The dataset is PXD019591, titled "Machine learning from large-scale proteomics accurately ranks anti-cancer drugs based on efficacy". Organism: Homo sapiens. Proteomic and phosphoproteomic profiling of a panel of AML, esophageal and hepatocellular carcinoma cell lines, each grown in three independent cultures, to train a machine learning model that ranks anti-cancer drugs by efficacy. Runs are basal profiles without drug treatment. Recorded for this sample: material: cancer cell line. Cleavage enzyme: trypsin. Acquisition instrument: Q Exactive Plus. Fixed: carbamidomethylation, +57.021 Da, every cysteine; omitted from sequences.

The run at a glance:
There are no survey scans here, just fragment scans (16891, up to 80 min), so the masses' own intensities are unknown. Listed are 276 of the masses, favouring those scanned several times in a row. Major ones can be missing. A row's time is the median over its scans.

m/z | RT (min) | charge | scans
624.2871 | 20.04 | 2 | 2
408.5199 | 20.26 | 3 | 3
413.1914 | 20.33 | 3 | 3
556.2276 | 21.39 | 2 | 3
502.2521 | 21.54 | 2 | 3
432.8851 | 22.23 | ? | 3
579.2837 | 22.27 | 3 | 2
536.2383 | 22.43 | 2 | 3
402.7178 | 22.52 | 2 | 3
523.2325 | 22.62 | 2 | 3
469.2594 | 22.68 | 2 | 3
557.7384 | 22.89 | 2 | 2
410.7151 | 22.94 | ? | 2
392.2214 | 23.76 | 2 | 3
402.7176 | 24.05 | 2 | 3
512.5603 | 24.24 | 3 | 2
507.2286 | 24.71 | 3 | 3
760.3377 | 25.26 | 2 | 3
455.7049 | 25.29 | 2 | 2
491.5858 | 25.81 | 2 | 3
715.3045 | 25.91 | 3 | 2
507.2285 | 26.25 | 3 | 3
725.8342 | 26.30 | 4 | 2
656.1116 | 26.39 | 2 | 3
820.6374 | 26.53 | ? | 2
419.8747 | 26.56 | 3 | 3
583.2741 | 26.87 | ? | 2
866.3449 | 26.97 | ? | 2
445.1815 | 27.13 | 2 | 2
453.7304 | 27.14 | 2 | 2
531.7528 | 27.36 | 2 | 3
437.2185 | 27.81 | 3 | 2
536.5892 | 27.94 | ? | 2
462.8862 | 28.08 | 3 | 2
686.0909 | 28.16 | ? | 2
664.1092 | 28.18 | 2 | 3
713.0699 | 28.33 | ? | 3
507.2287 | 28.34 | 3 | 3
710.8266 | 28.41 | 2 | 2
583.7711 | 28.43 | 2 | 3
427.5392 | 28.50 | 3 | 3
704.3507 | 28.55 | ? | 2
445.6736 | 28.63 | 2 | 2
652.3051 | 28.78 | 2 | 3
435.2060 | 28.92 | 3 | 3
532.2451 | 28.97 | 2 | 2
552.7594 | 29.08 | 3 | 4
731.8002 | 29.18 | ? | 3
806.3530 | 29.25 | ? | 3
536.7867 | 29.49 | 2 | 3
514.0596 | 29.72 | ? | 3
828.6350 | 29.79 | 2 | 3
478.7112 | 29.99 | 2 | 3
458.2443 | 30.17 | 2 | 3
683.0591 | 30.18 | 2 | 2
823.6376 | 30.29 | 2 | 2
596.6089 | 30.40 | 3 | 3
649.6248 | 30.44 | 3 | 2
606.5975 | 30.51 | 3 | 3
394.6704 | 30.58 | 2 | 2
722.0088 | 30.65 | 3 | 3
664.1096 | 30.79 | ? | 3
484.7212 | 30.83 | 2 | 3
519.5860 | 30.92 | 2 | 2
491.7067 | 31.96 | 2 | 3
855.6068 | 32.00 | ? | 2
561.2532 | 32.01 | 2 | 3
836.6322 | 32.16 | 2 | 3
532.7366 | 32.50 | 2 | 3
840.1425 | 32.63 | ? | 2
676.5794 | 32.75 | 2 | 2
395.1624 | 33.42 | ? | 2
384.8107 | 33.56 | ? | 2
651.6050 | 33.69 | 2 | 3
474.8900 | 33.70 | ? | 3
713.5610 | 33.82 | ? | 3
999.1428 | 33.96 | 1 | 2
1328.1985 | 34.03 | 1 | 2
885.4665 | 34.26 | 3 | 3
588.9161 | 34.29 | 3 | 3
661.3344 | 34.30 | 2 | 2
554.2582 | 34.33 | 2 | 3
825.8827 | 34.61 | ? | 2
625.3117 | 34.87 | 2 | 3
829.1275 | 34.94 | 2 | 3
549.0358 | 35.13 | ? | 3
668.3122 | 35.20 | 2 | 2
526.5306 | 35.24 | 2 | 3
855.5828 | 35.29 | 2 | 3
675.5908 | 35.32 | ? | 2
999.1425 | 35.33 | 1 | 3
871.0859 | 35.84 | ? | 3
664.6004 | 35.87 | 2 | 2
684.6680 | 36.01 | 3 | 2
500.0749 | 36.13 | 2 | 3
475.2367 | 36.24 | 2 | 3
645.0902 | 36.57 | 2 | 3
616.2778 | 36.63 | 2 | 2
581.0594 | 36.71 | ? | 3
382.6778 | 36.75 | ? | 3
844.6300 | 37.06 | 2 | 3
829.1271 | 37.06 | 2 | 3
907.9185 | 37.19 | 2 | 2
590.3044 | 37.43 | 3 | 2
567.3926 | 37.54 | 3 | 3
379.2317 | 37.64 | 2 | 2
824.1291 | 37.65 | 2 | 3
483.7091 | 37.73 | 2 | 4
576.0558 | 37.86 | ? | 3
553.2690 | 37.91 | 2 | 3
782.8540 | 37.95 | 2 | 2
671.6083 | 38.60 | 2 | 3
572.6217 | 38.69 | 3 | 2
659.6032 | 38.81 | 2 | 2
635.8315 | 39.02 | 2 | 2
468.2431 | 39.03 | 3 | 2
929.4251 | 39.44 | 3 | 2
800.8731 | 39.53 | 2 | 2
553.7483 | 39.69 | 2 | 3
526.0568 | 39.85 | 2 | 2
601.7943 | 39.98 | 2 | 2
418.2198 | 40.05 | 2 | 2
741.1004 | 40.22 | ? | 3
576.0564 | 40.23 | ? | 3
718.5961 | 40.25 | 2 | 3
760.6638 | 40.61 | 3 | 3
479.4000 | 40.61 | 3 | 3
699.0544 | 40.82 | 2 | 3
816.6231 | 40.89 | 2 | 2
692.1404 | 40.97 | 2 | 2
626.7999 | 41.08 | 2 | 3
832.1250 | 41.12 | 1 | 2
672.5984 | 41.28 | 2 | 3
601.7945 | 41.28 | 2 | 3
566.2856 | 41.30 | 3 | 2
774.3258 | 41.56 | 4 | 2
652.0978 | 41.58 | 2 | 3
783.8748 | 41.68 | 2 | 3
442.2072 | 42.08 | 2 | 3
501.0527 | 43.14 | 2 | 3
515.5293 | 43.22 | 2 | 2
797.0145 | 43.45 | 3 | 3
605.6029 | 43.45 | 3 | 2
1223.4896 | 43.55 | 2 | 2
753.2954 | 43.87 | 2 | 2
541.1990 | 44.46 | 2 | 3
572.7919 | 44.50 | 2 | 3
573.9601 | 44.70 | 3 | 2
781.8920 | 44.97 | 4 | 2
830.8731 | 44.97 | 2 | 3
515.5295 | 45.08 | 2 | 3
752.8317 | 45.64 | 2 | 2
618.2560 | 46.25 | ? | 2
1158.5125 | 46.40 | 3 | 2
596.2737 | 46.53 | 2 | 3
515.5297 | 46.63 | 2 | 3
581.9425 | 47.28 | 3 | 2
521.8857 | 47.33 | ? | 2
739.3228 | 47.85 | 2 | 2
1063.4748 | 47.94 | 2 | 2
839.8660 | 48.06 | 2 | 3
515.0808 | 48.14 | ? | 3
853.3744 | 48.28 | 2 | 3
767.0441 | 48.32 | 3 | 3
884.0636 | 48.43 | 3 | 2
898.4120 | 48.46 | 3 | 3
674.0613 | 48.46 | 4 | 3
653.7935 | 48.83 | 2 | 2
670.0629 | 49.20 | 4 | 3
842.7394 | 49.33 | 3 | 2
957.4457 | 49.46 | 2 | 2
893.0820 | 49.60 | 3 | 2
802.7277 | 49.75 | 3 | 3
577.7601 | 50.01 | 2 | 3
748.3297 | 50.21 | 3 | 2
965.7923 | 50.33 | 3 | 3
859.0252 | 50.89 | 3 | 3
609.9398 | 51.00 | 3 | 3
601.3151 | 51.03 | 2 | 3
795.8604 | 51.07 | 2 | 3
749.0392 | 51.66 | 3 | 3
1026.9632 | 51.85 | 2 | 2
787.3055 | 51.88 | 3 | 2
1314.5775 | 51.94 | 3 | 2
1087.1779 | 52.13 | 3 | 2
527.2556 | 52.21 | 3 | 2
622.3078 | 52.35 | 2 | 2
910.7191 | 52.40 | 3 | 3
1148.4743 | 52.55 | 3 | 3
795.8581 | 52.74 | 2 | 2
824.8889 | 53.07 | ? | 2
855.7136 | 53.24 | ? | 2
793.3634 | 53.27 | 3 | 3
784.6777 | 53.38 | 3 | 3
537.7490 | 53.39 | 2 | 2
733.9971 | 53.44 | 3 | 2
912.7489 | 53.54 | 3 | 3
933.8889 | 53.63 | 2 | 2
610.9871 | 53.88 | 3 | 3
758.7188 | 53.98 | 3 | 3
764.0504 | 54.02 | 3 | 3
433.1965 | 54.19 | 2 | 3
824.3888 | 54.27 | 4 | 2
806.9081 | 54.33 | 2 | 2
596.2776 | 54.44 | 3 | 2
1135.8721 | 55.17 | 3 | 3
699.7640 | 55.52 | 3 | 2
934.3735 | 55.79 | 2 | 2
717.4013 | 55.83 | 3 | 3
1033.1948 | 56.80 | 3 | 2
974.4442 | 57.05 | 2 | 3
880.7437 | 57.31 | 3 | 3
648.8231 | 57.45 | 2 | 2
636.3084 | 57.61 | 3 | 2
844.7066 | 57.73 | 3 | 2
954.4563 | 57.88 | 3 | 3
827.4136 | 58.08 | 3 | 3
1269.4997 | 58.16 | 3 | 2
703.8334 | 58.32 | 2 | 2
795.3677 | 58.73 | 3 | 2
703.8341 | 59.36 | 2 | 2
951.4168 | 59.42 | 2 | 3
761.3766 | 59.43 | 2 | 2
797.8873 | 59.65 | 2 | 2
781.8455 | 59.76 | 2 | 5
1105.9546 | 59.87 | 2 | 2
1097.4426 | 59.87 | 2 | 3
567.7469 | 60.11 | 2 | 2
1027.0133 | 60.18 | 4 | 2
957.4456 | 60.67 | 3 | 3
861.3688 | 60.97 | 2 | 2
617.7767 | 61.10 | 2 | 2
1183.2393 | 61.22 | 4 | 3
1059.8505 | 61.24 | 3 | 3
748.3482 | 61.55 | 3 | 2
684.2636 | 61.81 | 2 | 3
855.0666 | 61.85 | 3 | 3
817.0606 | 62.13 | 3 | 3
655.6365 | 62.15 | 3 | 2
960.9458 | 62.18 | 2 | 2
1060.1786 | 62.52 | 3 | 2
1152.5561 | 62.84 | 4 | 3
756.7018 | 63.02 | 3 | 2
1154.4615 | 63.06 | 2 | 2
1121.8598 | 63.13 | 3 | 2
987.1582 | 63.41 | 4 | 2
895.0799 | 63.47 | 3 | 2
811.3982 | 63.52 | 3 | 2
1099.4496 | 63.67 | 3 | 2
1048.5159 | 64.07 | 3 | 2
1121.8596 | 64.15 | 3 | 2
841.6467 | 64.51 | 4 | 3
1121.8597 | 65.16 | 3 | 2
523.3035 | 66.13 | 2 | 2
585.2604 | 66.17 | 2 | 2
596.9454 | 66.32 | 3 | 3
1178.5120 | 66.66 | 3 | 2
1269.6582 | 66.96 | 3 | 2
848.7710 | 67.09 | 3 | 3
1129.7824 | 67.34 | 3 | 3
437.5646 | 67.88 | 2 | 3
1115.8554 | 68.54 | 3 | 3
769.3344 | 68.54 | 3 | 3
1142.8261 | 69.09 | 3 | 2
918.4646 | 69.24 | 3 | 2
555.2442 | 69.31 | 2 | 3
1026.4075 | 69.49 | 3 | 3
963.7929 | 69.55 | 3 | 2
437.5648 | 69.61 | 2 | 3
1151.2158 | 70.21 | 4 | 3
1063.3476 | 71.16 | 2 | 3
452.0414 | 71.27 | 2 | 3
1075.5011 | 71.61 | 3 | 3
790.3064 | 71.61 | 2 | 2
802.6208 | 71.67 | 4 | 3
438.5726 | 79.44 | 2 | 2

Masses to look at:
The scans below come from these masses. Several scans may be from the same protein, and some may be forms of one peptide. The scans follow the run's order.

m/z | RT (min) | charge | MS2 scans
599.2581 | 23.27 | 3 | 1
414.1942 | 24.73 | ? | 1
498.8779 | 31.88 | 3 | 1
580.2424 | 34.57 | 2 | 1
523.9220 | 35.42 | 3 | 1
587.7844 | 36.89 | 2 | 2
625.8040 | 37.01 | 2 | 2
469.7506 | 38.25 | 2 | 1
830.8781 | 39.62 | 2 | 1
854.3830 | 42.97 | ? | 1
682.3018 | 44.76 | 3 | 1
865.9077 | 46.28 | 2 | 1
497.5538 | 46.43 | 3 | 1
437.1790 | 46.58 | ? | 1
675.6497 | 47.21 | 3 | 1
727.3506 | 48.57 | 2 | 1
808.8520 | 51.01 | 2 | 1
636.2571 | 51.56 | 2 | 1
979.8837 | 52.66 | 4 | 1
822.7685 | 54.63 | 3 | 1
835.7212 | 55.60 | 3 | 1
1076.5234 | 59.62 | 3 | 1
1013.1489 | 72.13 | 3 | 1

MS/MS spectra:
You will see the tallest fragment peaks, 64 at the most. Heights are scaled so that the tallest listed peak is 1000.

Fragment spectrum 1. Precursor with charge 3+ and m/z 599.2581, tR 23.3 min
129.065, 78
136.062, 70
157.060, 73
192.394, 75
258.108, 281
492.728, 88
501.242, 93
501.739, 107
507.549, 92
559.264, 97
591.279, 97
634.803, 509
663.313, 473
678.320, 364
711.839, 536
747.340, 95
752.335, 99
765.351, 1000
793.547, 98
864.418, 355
What each peak is:
  591.28 y6
  678.32 y7
  765.35 y8
  864.42 y9
  501.24 y10++
  747.34 y8-H2O
  492.73 y10-NH3++
  634.80 y13-H3PO4++
  663.31 y14-H3PO4++
  711.84 y15-H3PO4++
  157.06 b2-H2O
  258.11 b3-H2O
  501.74 y10++ 13C
Top hit: SSTPGS[+79.9663]PTHVSSGSNASR, 85%; else something unlisted, 15%
From: HUWE1-associated protein modifying stress responses 1 (HAPSTR1, Q14CZ0)

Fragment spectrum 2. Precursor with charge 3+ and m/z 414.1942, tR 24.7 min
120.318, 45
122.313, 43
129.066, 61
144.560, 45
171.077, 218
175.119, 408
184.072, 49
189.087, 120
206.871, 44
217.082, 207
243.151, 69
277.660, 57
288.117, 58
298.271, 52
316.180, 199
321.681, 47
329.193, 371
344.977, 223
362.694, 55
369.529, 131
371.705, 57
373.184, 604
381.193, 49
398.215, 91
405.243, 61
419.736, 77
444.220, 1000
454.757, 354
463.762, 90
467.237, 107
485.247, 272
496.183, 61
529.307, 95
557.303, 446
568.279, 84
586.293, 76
What each peak is:
  175.12 y1
  329.19 y3
  373.18 b3
  444.22 b4
  557.30 b5
  398.22 y4-H3PO4
  485.25 y5-H3PO4
  586.29 y6-H3PO4
  529.31 a5
  171.08 int(TS-H2O)
  189.09 int(TS)
  217.08 int(TD)
  288.12 int(TDA)
Top hit: RTDALTSS[+79.9663]PGR, 85%; else RTDALTS[+79.9663]SPGR, 10%
From: DNA replication licensing factor MCM2 (MCM2, P49736)

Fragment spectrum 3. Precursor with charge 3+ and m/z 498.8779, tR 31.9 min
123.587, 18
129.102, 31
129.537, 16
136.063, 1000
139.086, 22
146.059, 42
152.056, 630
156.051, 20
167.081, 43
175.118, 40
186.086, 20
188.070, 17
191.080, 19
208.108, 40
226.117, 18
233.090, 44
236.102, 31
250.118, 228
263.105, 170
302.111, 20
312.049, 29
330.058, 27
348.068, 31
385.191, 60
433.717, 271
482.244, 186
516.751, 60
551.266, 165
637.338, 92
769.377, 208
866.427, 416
What each peak is:
  175.12 y1
  769.38 y6
  385.19 y6++
  866.43 y7
  433.72 y7++
  482.24 y8++
  516.75 y9-H3PO4++
  250.12 a2
Top hit: NYSS[+79.9663]PPPCHLSR, 80%; else NYS[+79.9663]SPPPCHLSR, 5%; else something unlisted, 15%
From: Transcriptional repressor NF-X1 (NFX1, Q12986)

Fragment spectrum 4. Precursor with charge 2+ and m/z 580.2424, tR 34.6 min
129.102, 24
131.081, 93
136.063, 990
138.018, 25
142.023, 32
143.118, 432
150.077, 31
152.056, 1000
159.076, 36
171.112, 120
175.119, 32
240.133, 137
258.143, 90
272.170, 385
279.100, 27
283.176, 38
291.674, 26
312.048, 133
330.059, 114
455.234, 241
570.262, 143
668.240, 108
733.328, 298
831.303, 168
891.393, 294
What each peak is:
  175.12 y1
  272.17 y2
  668.24 y5
  831.30 y6
  171.11 b2
  258.14 b3
  455.23 y4-H3PO4
  570.26 y5-H3PO4
  733.33 y6-H3PO4
  891.39 y8-H3PO4
  240.13 b3-H2O
  143.12 a2
  131.08 int(SA-CO)
  159.08 int(SA)
Top hit: GLSAYDNS[+79.9663]PR, 99%
From: Bcl-2-associated transcription factor 1 (BCLAF1, Q9NYF8)

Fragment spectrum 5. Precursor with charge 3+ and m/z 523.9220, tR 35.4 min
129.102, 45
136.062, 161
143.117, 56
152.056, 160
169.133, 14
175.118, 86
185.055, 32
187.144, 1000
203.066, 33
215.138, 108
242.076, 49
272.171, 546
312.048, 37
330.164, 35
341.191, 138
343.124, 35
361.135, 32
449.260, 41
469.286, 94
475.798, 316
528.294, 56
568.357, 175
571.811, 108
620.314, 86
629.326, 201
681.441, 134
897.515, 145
What each peak is:
  175.12 y1
  272.17 y2
  215.14 b2
  330.16 b3
  341.19 y3-H3PO4
  469.29 y4-H3PO4
  568.36 y5-H3PO4
  681.44 y6-H3PO4
  897.52 y8-H3PO4
  449.26 y8-H3PO4++
  528.29 y10-H3PO4++
  571.81 y11-H3PO4++
  629.33 y12-H3PO4++
  187.14 a2
  185.06 int(DS-H2O)
  203.07 int(DS)
  361.14 int(DSGT)
Top hit: TLDSGTSEIVKS[+79.9663]PR, 99%
From: ESF1 homolog (ESF1, Q9H501)

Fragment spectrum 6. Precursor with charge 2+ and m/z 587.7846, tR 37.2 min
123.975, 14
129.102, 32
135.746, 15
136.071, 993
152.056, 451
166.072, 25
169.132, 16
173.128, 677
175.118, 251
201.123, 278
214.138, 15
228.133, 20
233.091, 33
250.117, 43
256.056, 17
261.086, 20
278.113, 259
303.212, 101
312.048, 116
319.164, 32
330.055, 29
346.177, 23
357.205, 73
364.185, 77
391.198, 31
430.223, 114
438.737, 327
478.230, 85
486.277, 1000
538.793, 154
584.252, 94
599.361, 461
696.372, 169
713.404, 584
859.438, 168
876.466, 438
What each peak is:
  175.12 y1
  303.21 y2
  584.25 y5
  201.12 b2
  364.19 b3
  478.23 b4
  486.28 y5-H3PO4
  599.36 y6-H3PO4
  713.40 y7-H3PO4
  357.21 y7-H3PO4++
  876.47 y8-H3PO4
  438.74 y8-H3PO4++
  346.18 b3-H2O
  173.13 a2
  538.79 precursor-H3PO4++
  228.13 int(NL)
  250.12 int(YN-CO)
  278.11 int(YN)
  391.20 int(LYN)
Top hit: SLYNLGGS[+79.9663]KR, 99%
From: Keratin, type II cytoskeletal 5 (KRT5, P13647) (or a close relative), a common contaminant

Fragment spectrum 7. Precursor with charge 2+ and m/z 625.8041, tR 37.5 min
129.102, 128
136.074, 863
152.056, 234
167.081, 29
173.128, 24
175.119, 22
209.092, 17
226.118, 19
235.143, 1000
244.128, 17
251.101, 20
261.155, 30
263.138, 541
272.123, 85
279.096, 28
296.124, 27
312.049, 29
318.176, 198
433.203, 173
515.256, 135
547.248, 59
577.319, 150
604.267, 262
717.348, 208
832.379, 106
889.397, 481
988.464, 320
What each peak is: none
Top hit: no peptide assigned

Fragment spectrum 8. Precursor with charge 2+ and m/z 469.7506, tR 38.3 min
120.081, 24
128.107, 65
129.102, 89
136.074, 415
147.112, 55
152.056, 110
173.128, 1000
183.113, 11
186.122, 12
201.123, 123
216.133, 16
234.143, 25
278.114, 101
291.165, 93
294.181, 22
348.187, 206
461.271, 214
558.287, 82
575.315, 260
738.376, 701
What each peak is:
  147.11 y1
  234.14 y2
  291.17 y3
  348.19 y4
  461.27 y5
  575.32 y6
  738.38 y7
  201.12 b2
  129.10 y1-H2O
  216.13 y2-H2O
  558.29 y6-NH3
  183.11 b2-H2O
  173.13 a2
  278.11 int(YN)
  136.07 Y immonium
Top hit: SLYNLGGSK, 99%
From: Keratin, type II cytoskeletal 5 (KRT5, P13647) (or a close relative), a common contaminant

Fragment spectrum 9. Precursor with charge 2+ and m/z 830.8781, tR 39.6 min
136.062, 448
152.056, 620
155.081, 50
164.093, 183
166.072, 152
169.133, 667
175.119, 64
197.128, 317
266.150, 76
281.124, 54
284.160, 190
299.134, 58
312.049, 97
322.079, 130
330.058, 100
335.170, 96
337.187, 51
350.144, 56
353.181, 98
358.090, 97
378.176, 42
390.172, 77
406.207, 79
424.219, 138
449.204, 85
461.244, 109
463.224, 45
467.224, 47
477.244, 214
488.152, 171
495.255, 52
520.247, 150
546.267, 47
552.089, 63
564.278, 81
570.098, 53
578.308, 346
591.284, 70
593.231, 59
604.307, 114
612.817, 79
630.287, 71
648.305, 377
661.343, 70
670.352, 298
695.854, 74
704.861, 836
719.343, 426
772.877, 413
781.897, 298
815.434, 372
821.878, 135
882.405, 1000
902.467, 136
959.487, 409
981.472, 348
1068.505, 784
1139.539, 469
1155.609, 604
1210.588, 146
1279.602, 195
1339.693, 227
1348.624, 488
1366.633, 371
What each peak is:
  175.12 y1
  406.21 y4
  463.22 y5
  520.25 y6
  591.28 y7
  648.31 y8
  719.34 y9
  882.41 y10
  981.47 y11
  1068.51 y12
  1139.54 y13
  1210.59 y14
  197.13 b2
  284.16 b3
  593.23 b6
  1279.60 y15-H3PO4
  1366.63 y16-H3PO4
  266.15 b3-H2O
  353.18 b4-H3PO4
  424.22 b5-H3PO4
  495.26 b6-H3PO4
  169.13 a2
Top hit: PVSS[+79.9663]AASVYAGAGGSGSR, 90%
From: Keratin, type I cytoskeletal 18 (KRT18, P05783) (or a close relative)

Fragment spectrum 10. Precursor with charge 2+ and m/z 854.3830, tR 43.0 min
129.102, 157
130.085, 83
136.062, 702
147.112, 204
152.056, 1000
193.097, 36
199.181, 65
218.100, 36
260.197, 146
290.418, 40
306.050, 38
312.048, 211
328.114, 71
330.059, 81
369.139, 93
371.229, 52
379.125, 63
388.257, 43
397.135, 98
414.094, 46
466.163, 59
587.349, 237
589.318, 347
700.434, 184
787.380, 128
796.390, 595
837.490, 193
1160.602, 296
What each peak is:
  147.11 y1
  260.20 y2
  388.26 y3
  587.35 y5
  700.43 y6
  837.49 y7
  328.11 b3
  129.10 y1-H2O
  130.09 y1-NH3
  371.23 y3-NH3
  397.14 b4-H3PO4
Top hit: [-17.0265]-QDTS[+79.9663]SSTTHLAQQLK, 50%; else [-17.0265]-QDTSSS[+79.9663]TTHLAQQLK, 20%; else [-17.0265]-QDTSS[+79.9663]STTHLAQQLK, 15%; else [-17.0265]-QDTSSST[+79.9663]THLAQQLK, 10%
From: Anillin (ANLN, Q9NQW6)

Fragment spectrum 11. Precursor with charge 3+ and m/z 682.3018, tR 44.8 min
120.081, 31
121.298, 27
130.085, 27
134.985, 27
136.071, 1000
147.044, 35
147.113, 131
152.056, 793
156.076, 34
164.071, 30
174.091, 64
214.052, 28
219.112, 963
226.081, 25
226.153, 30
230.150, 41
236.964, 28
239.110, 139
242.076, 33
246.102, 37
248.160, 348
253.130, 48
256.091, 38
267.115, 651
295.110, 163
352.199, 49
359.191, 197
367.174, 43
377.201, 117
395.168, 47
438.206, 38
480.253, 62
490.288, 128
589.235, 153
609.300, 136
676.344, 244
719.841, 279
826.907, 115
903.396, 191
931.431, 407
What each peak is:
  147.11 y1
  248.16 y2
  377.20 y3
  490.29 y4
  676.34 y6
  295.11 b2
  903.40 b7
  130.09 y1-NH3
  230.15 y2-H2O
  359.19 y3-H2O
  931.43 y9-H3PO4
  719.84 y13-H3PO4++
  826.91 y15-H3PO4++
  267.12 a2
  352.20 int(LTH)
  367.17 int(THQ)
  395.17 int(HQE)
  480.25 int(LTHQ)
Top hit: YMLTHQELAS[+79.9663]DGEIETK, 99%
From: Isoform 2 of Kinesin-like protein KIF23 (KIF23, Q02241-2) (or a close relative)

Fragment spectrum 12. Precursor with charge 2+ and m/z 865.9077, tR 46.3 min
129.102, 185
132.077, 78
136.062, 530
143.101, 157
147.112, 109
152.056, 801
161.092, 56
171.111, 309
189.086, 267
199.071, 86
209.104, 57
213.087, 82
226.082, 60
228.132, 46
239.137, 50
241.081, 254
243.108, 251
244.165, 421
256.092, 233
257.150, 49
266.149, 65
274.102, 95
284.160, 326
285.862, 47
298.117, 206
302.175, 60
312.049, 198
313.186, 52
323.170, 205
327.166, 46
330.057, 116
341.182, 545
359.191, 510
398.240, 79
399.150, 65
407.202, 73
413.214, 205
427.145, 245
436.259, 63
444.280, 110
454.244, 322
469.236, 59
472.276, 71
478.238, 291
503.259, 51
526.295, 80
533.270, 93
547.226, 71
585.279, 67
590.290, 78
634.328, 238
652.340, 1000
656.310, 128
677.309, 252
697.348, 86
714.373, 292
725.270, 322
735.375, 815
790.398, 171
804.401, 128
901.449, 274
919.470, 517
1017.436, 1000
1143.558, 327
What each peak is:
  454.24 y5
  652.34 y7
  1017.44 y10
  189.09 b2
  359.19 b4
  472.28 b5
  714.37 b7
  228.13 y3-H2O
  634.33 y7-H2O
  735.38 y8-H3PO4
  284.16 b3-H2O
  341.18 b4-H2O
  697.35 b7-NH3
  161.09 a2
  444.28 a5
  171.11 int(IG)
  209.10 int(HA)
  243.11 int(NQ)
  398.24 int(IGLN)
  407.20 int(PTHA)
  413.21 int(GLNQ)
  478.24 int(PTHAA)
Top hit: STIGLNQPST[+79.9663]PTHAAGV, 90%; else STIGLNQPS[+79.9663]TPTHAAGV, 5%
From: Dual specificity mitogen-activated protein kinase kinase 1 (MAP2K1, Q02750)

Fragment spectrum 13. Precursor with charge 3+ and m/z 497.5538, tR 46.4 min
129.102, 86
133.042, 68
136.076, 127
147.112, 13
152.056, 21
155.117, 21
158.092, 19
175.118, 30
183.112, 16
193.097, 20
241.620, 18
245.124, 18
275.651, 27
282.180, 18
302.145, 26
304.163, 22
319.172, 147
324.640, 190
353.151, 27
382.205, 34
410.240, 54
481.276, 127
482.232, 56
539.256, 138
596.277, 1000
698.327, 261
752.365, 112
What each peak is:
  175.12 y1
  319.17 y3
  482.23 y4
  241.62 y4++
  539.26 y5
  596.28 y6
  752.37 y8
  158.09 y1-NH3
  245.12 y2-NH3
  302.15 y3-NH3
  282.18 b3-H3PO4
  410.24 b5-H3PO4
  481.28 b6-H3PO4
  698.33 b8-H3PO4
  133.04 C(cam) immonium
  136.08 Y immonium
Top hit: VS[+79.9663]LAGACGVGGYGSR, 99%
From: Keratin, type II cytoskeletal 5 (KRT5, P13647) (or a close relative), a common contaminant

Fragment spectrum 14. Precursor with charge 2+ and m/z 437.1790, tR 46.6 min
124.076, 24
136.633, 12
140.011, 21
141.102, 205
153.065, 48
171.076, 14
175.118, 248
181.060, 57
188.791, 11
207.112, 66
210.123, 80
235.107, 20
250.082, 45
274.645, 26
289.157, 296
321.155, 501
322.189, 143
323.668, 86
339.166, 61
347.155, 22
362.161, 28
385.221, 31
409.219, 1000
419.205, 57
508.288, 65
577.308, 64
What each peak is:
  175.12 y1
  322.19 y2
  409.22 y3
  508.29 y4
  577.31 y5-H3PO4
  289.16 y5-H3PO4++
  181.06 b2-H2O
  171.08 a2
  207.11 int(SF-CO)
  235.11 int(SF)
Top hit: [-17.0265]-QSS[+79.9663]VSFR, 75%; else [-17.0265]-QS[+79.9663]SVSFR, 25%
From: Keratin, type II cytoskeletal 5 (KRT5, P13647) (or a close relative), a common contaminant

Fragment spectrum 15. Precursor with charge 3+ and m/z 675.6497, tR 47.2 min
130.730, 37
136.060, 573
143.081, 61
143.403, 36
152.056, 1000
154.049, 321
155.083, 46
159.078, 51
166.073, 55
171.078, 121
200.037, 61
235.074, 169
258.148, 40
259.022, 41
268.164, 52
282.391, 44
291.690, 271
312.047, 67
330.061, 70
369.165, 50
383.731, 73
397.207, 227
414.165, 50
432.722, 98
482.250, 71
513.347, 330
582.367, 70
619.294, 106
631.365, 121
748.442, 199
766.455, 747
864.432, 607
What each peak is:
  513.35 y4
  864.43 y7
  432.72 y7++
  482.25 y8++
  235.07 b2
  582.37 y5-H3PO4
  291.69 y5-H3PO4++
  766.46 y7-H3PO4
  383.73 y7-H3PO4++
  631.37 y12-H3PO4++
  155.08 int(PG)
  159.08 int(GT)
  268.16 int(PGL)
  397.21 int(PGLE)
Top hit: SM[+15.9949]GTGDTPGLEVPSS[+79.9663]PLRK, 90%
From: Zinc finger C3HC-type protein 1 (ZC3HC1, Q86WB0)

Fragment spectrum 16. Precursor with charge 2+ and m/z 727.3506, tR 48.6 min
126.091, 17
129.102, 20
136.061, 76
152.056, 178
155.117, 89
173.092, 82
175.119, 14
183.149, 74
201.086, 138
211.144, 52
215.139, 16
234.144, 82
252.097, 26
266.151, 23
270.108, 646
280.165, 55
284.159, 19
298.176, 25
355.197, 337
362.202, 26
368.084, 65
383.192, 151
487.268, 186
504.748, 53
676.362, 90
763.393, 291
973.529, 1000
What each peak is:
  234.14 y2
  362.20 y3
  676.36 y6
  763.39 y7
  973.53 y9
  487.27 y9++
  201.09 b2
  368.08 b3
  129.10 y1-H2O
  270.11 b3-H3PO4
  383.19 b4-H3PO4
  173.09 a2
  183.15 int(LP-CO)
  211.14 int(LP)
  280.17 int(PLS-H2O)
  298.18 int(PLS)
Top hit: AES[+79.9663]LPLSSNLQSK, 99%
From: Rho guanine nucleotide exchange factor 28 (ARHGEF28, Q8N1W1)

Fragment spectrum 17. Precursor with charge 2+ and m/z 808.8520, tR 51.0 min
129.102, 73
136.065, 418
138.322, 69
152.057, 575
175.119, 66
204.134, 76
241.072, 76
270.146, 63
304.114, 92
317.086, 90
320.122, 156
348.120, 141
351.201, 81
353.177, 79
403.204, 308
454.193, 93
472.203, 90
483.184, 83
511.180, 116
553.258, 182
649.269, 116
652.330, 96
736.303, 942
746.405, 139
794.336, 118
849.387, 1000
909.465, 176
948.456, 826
What each peak is:
  175.12 y1
  403.20 y3
  649.27 y5
  736.30 y6
  849.39 y7
  948.46 y8
  472.20 b5-H3PO4
Top hit: VSDT[+79.9663]SVVLSMDNNR, 45%; else VSDTS[+79.9663]VVLSMDNNR, 35%; else VS[+79.9663]DTSVVLSMDNNR, 15%
From: Keratin, type II cytoskeletal 5 (KRT5, P13647) (or a close relative), a common contaminant

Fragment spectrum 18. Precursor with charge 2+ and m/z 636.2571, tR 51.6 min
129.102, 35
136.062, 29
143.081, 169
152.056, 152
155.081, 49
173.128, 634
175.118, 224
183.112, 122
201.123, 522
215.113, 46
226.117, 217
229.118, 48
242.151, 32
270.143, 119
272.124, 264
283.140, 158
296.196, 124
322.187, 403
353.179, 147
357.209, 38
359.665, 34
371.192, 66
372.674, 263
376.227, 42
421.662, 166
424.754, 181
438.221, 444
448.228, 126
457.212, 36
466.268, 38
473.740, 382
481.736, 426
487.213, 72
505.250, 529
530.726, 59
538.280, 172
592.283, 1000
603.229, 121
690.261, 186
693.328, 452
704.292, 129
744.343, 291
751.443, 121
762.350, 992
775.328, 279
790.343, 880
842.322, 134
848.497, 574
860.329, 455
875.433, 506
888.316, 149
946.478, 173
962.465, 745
What each peak is:
  175.12 y1
  322.19 y2
  603.23 y5
  690.26 y6
  201.12 b2
  448.23 y4-H3PO4
  505.25 y5-H3PO4
  592.28 y6-H3PO4
  693.33 y7-H3PO4
  860.33 y8-H3PO4
  487.21 y9-H3PO4++
  530.73 y10-H3PO4++
  183.11 b2-H2O
  296.20 b3-H2O
  173.13 a2
Top hit: ISIS[+79.9663]TSGGS[+79.9663]FR, 99%
From: Keratin, type II cytoskeletal 5 (KRT5, P13647) (or a close relative), a common contaminant

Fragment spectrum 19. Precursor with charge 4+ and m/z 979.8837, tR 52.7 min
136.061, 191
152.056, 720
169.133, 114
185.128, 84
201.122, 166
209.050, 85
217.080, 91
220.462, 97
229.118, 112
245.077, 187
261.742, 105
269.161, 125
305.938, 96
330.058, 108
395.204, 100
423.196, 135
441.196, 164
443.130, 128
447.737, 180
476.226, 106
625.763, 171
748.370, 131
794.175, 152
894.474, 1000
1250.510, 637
What each peak is:
  269.16 y2
  894.47 y8
  447.74 y8++
  229.12 b2
  423.20 b4
  748.37 b7
  1250.51 b11
  625.76 b11++
  201.12 a2
  395.20 a4
  217.08 int(ES)
  245.08 int(ED)
Top hit: DLGHPVEEEDELESGDQEDEDDES[+79.9663]EDPGKDLDHI, 30%; else DLGHPVEEEDELES[+79.9663]GDQEDEDDESEDPGKDLDHI, 30%; else something unlisted, 40%
From: General vesicular transport factor p115 (USO1, O60763), if the peptide is right

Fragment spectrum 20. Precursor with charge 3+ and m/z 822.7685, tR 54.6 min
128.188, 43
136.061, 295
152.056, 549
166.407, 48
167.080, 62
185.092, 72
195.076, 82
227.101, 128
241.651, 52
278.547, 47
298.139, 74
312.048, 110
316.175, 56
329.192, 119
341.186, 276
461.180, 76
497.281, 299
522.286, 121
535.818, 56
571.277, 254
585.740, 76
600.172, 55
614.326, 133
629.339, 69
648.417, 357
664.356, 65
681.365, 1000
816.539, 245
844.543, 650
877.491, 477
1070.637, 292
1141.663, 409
What each peak is:
  329.19 y3
  497.28 y5
  681.37 y7
  341.19 y7++
  877.49 y9
  571.28 y11++
  648.42 b6
  844.54 b8
  1070.64 b10
  535.82 b10++
  1141.66 b11
  522.29 y11-H3PO4++
  614.33 y13-H3PO4++
  816.54 a8
  167.08 int(PS-H2O)
  185.09 int(PS)
  227.10 int(PE)
  298.14 int(PEA)
  461.18 int(PS[+79.9663]PV)
Top hit: RPLPALPVPEAPSPS[+79.9663]PVPSPAPGR, 85%; else something unlisted, 15%
From: Embryonal Fyn-associated substrate (EFS, O43281)

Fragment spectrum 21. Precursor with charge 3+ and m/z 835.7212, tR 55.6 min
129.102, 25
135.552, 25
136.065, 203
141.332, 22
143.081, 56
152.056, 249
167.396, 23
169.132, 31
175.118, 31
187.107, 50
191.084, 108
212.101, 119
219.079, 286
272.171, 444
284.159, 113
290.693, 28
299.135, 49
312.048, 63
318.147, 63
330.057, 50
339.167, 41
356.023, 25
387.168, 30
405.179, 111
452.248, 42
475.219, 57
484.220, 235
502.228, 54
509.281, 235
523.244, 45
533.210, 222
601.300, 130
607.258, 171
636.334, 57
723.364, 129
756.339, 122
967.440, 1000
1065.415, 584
What each peak is:
  175.12 y1
  272.17 y2
  607.26 y5
  1065.42 y9
  533.21 y9++
  219.08 b2
  318.15 b3
  405.18 b4
  502.23 b5
  601.30 b6
  509.28 y5-H3PO4
  756.34 y7-H3PO4
  967.44 y9-H3PO4
  387.17 b4-H2O
  484.22 b5-H2O
  191.08 a2
  187.11 int(VS)
  212.10 int(PN)
  284.16 int(VSP)
  299.14 int(PNS)
Top hit: SMVSPVPSPTGTISVPNSCPAS[+79.9663]PR, 90%
From: Forkhead box protein K1 (FOXK1, P85037)

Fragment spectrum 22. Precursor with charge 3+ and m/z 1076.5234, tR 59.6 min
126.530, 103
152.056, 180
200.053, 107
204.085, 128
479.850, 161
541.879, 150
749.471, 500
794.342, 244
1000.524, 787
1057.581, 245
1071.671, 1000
What each peak is:
  749.47 y7
  1071.67 y10
  794.34 b8
Top hit: TTGMSQSTELLPDAT[+79.9663]DEEVAPPKPPLPGIR, 15%; else TTGMS[+79.9663]QSTELLPDATDEEVAPPKPPLPGIR, 10%; else TTGMSQS[+79.9663]TELLPDATDEEVAPPKPPLPGIR, 10%; else TT[+79.9663]GMSQSTELLPDATDEEVAPPKPPLPGIR, 5%; else something unlisted, 60%
From: Rap guanine nucleotide exchange factor 1 (RAPGEF1, Q13905), if the peptide is right

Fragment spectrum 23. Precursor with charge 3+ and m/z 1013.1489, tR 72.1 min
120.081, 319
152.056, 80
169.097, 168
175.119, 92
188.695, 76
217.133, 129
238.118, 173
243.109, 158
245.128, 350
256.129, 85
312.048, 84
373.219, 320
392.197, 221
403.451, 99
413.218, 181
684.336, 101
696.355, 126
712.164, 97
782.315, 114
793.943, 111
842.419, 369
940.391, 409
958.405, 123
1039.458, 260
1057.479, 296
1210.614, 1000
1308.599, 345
What each peak is:
  175.12 y1
  373.22 y3
  782.32 y6
  940.39 y8
  1308.60 y12
  243.11 b2
  958.41 b9
  1057.48 b10
  684.34 y6-H3PO4
  842.42 y8-H3PO4
  1210.61 y12-H3PO4
  1039.46 b10-H2O
  169.10 int(PA)
  217.13 int(PF-CO)
  238.12 int(PAS-H2O)
  245.13 int(PF)
  256.13 int(PAS)
  392.20 int(PFF)
  413.22 int(PAPF)
  120.08 F immonium
Top hit: NQGETPTTEVPAPFFLPASLSANNT[+79.9663]PTR, 90%
From: Cell division cycle protein 23 homolog (CDC23, Q9UJX2)

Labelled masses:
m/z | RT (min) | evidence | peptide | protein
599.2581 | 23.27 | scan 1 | SSTPGS[+79.9663]PTHVSSGSNASR | HAPSTR1
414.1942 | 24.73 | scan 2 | RTDALTSS[+79.9663]PGR (site uncertain) | MCM2
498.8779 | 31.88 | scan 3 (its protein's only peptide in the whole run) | NYSS[+79.9663]PPPCHLSR (site uncertain) | NFX1 (rests on one peptide)
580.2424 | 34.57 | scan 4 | GLSAYDNS[+79.9663]PR | BCLAF1
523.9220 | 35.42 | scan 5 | TLDSGTSEIVKS[+79.9663]PR | ESF1
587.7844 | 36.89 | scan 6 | SLYNLGGS[+79.9663]KR | KRT5 (or a close relative), a contaminant
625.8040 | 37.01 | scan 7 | unlabelled | -
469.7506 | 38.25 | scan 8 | SLYNLGGSK | KRT5 (or a close relative), a contaminant
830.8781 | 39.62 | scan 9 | PVSS[+79.9663]AASVYAGAGGSGSR | KRT18 (or a close relative)
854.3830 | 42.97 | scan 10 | [-17.0265]-QDTS[+79.9663]SSTTHLAQQLK (site uncertain) | ANLN
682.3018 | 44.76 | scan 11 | YMLTHQELAS[+79.9663]DGEIETK | KIF23 (or a close relative)
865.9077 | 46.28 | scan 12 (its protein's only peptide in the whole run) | STIGLNQPST[+79.9663]PTHAAGV (site uncertain) | MAP2K1 (rests on one peptide)
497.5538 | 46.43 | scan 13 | VS[+79.9663]LAGACGVGGYGSR | KRT5 (or a close relative), a contaminant
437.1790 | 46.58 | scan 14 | [-17.0265]-QSS[+79.9663]VSFR (site uncertain) | KRT5 (or a close relative), a contaminant
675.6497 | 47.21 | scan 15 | SM[+15.9949]GTGDTPGLEVPSS[+79.9663]PLRK | ZC3HC1
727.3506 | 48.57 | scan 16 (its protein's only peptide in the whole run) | AES[+79.9663]LPLSSNLQSK | ARHGEF28 (rests on one peptide)
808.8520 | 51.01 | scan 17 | VSDT[+79.9663]SVVLSMDNNR (site uncertain) | KRT5 (or a close relative), a contaminant
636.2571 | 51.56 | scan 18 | ISIS[+79.9663]TSGGS[+79.9663]FR | KRT5 (or a close relative), a contaminant
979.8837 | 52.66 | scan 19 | DLGHPVEEEDELESGDQEDEDDES[+79.9663]EDPGKDLDHI (only a guess) | USO1, if the peptide is right
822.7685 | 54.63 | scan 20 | RPLPALPVPEAPSPS[+79.9663]PVPSPAPGR | EFS
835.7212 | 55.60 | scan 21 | SMVSPVPSPTGTISVPNSCPAS[+79.9663]PR | FOXK1
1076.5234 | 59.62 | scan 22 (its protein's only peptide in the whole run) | TTGMSQSTELLPDAT[+79.9663]DEEVAPPKPPLPGIR (only a guess) | RAPGEF1, if the peptide is right (rests on one peptide)
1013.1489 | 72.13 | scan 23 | NQGETPTTEVPAPFFLPASLSANNT[+79.9663]PTR | CDC23

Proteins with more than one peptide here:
- Scans 6, 8, 13, 14, 17 and 18: 6 peptides of Keratin, type II cytoskeletal 5 (KRT5, P13647), a common contaminant. These scans cover residues 4-10, 49-84 and 318-331 of its 590 residues. 1 of the peptides could also come from a close relative.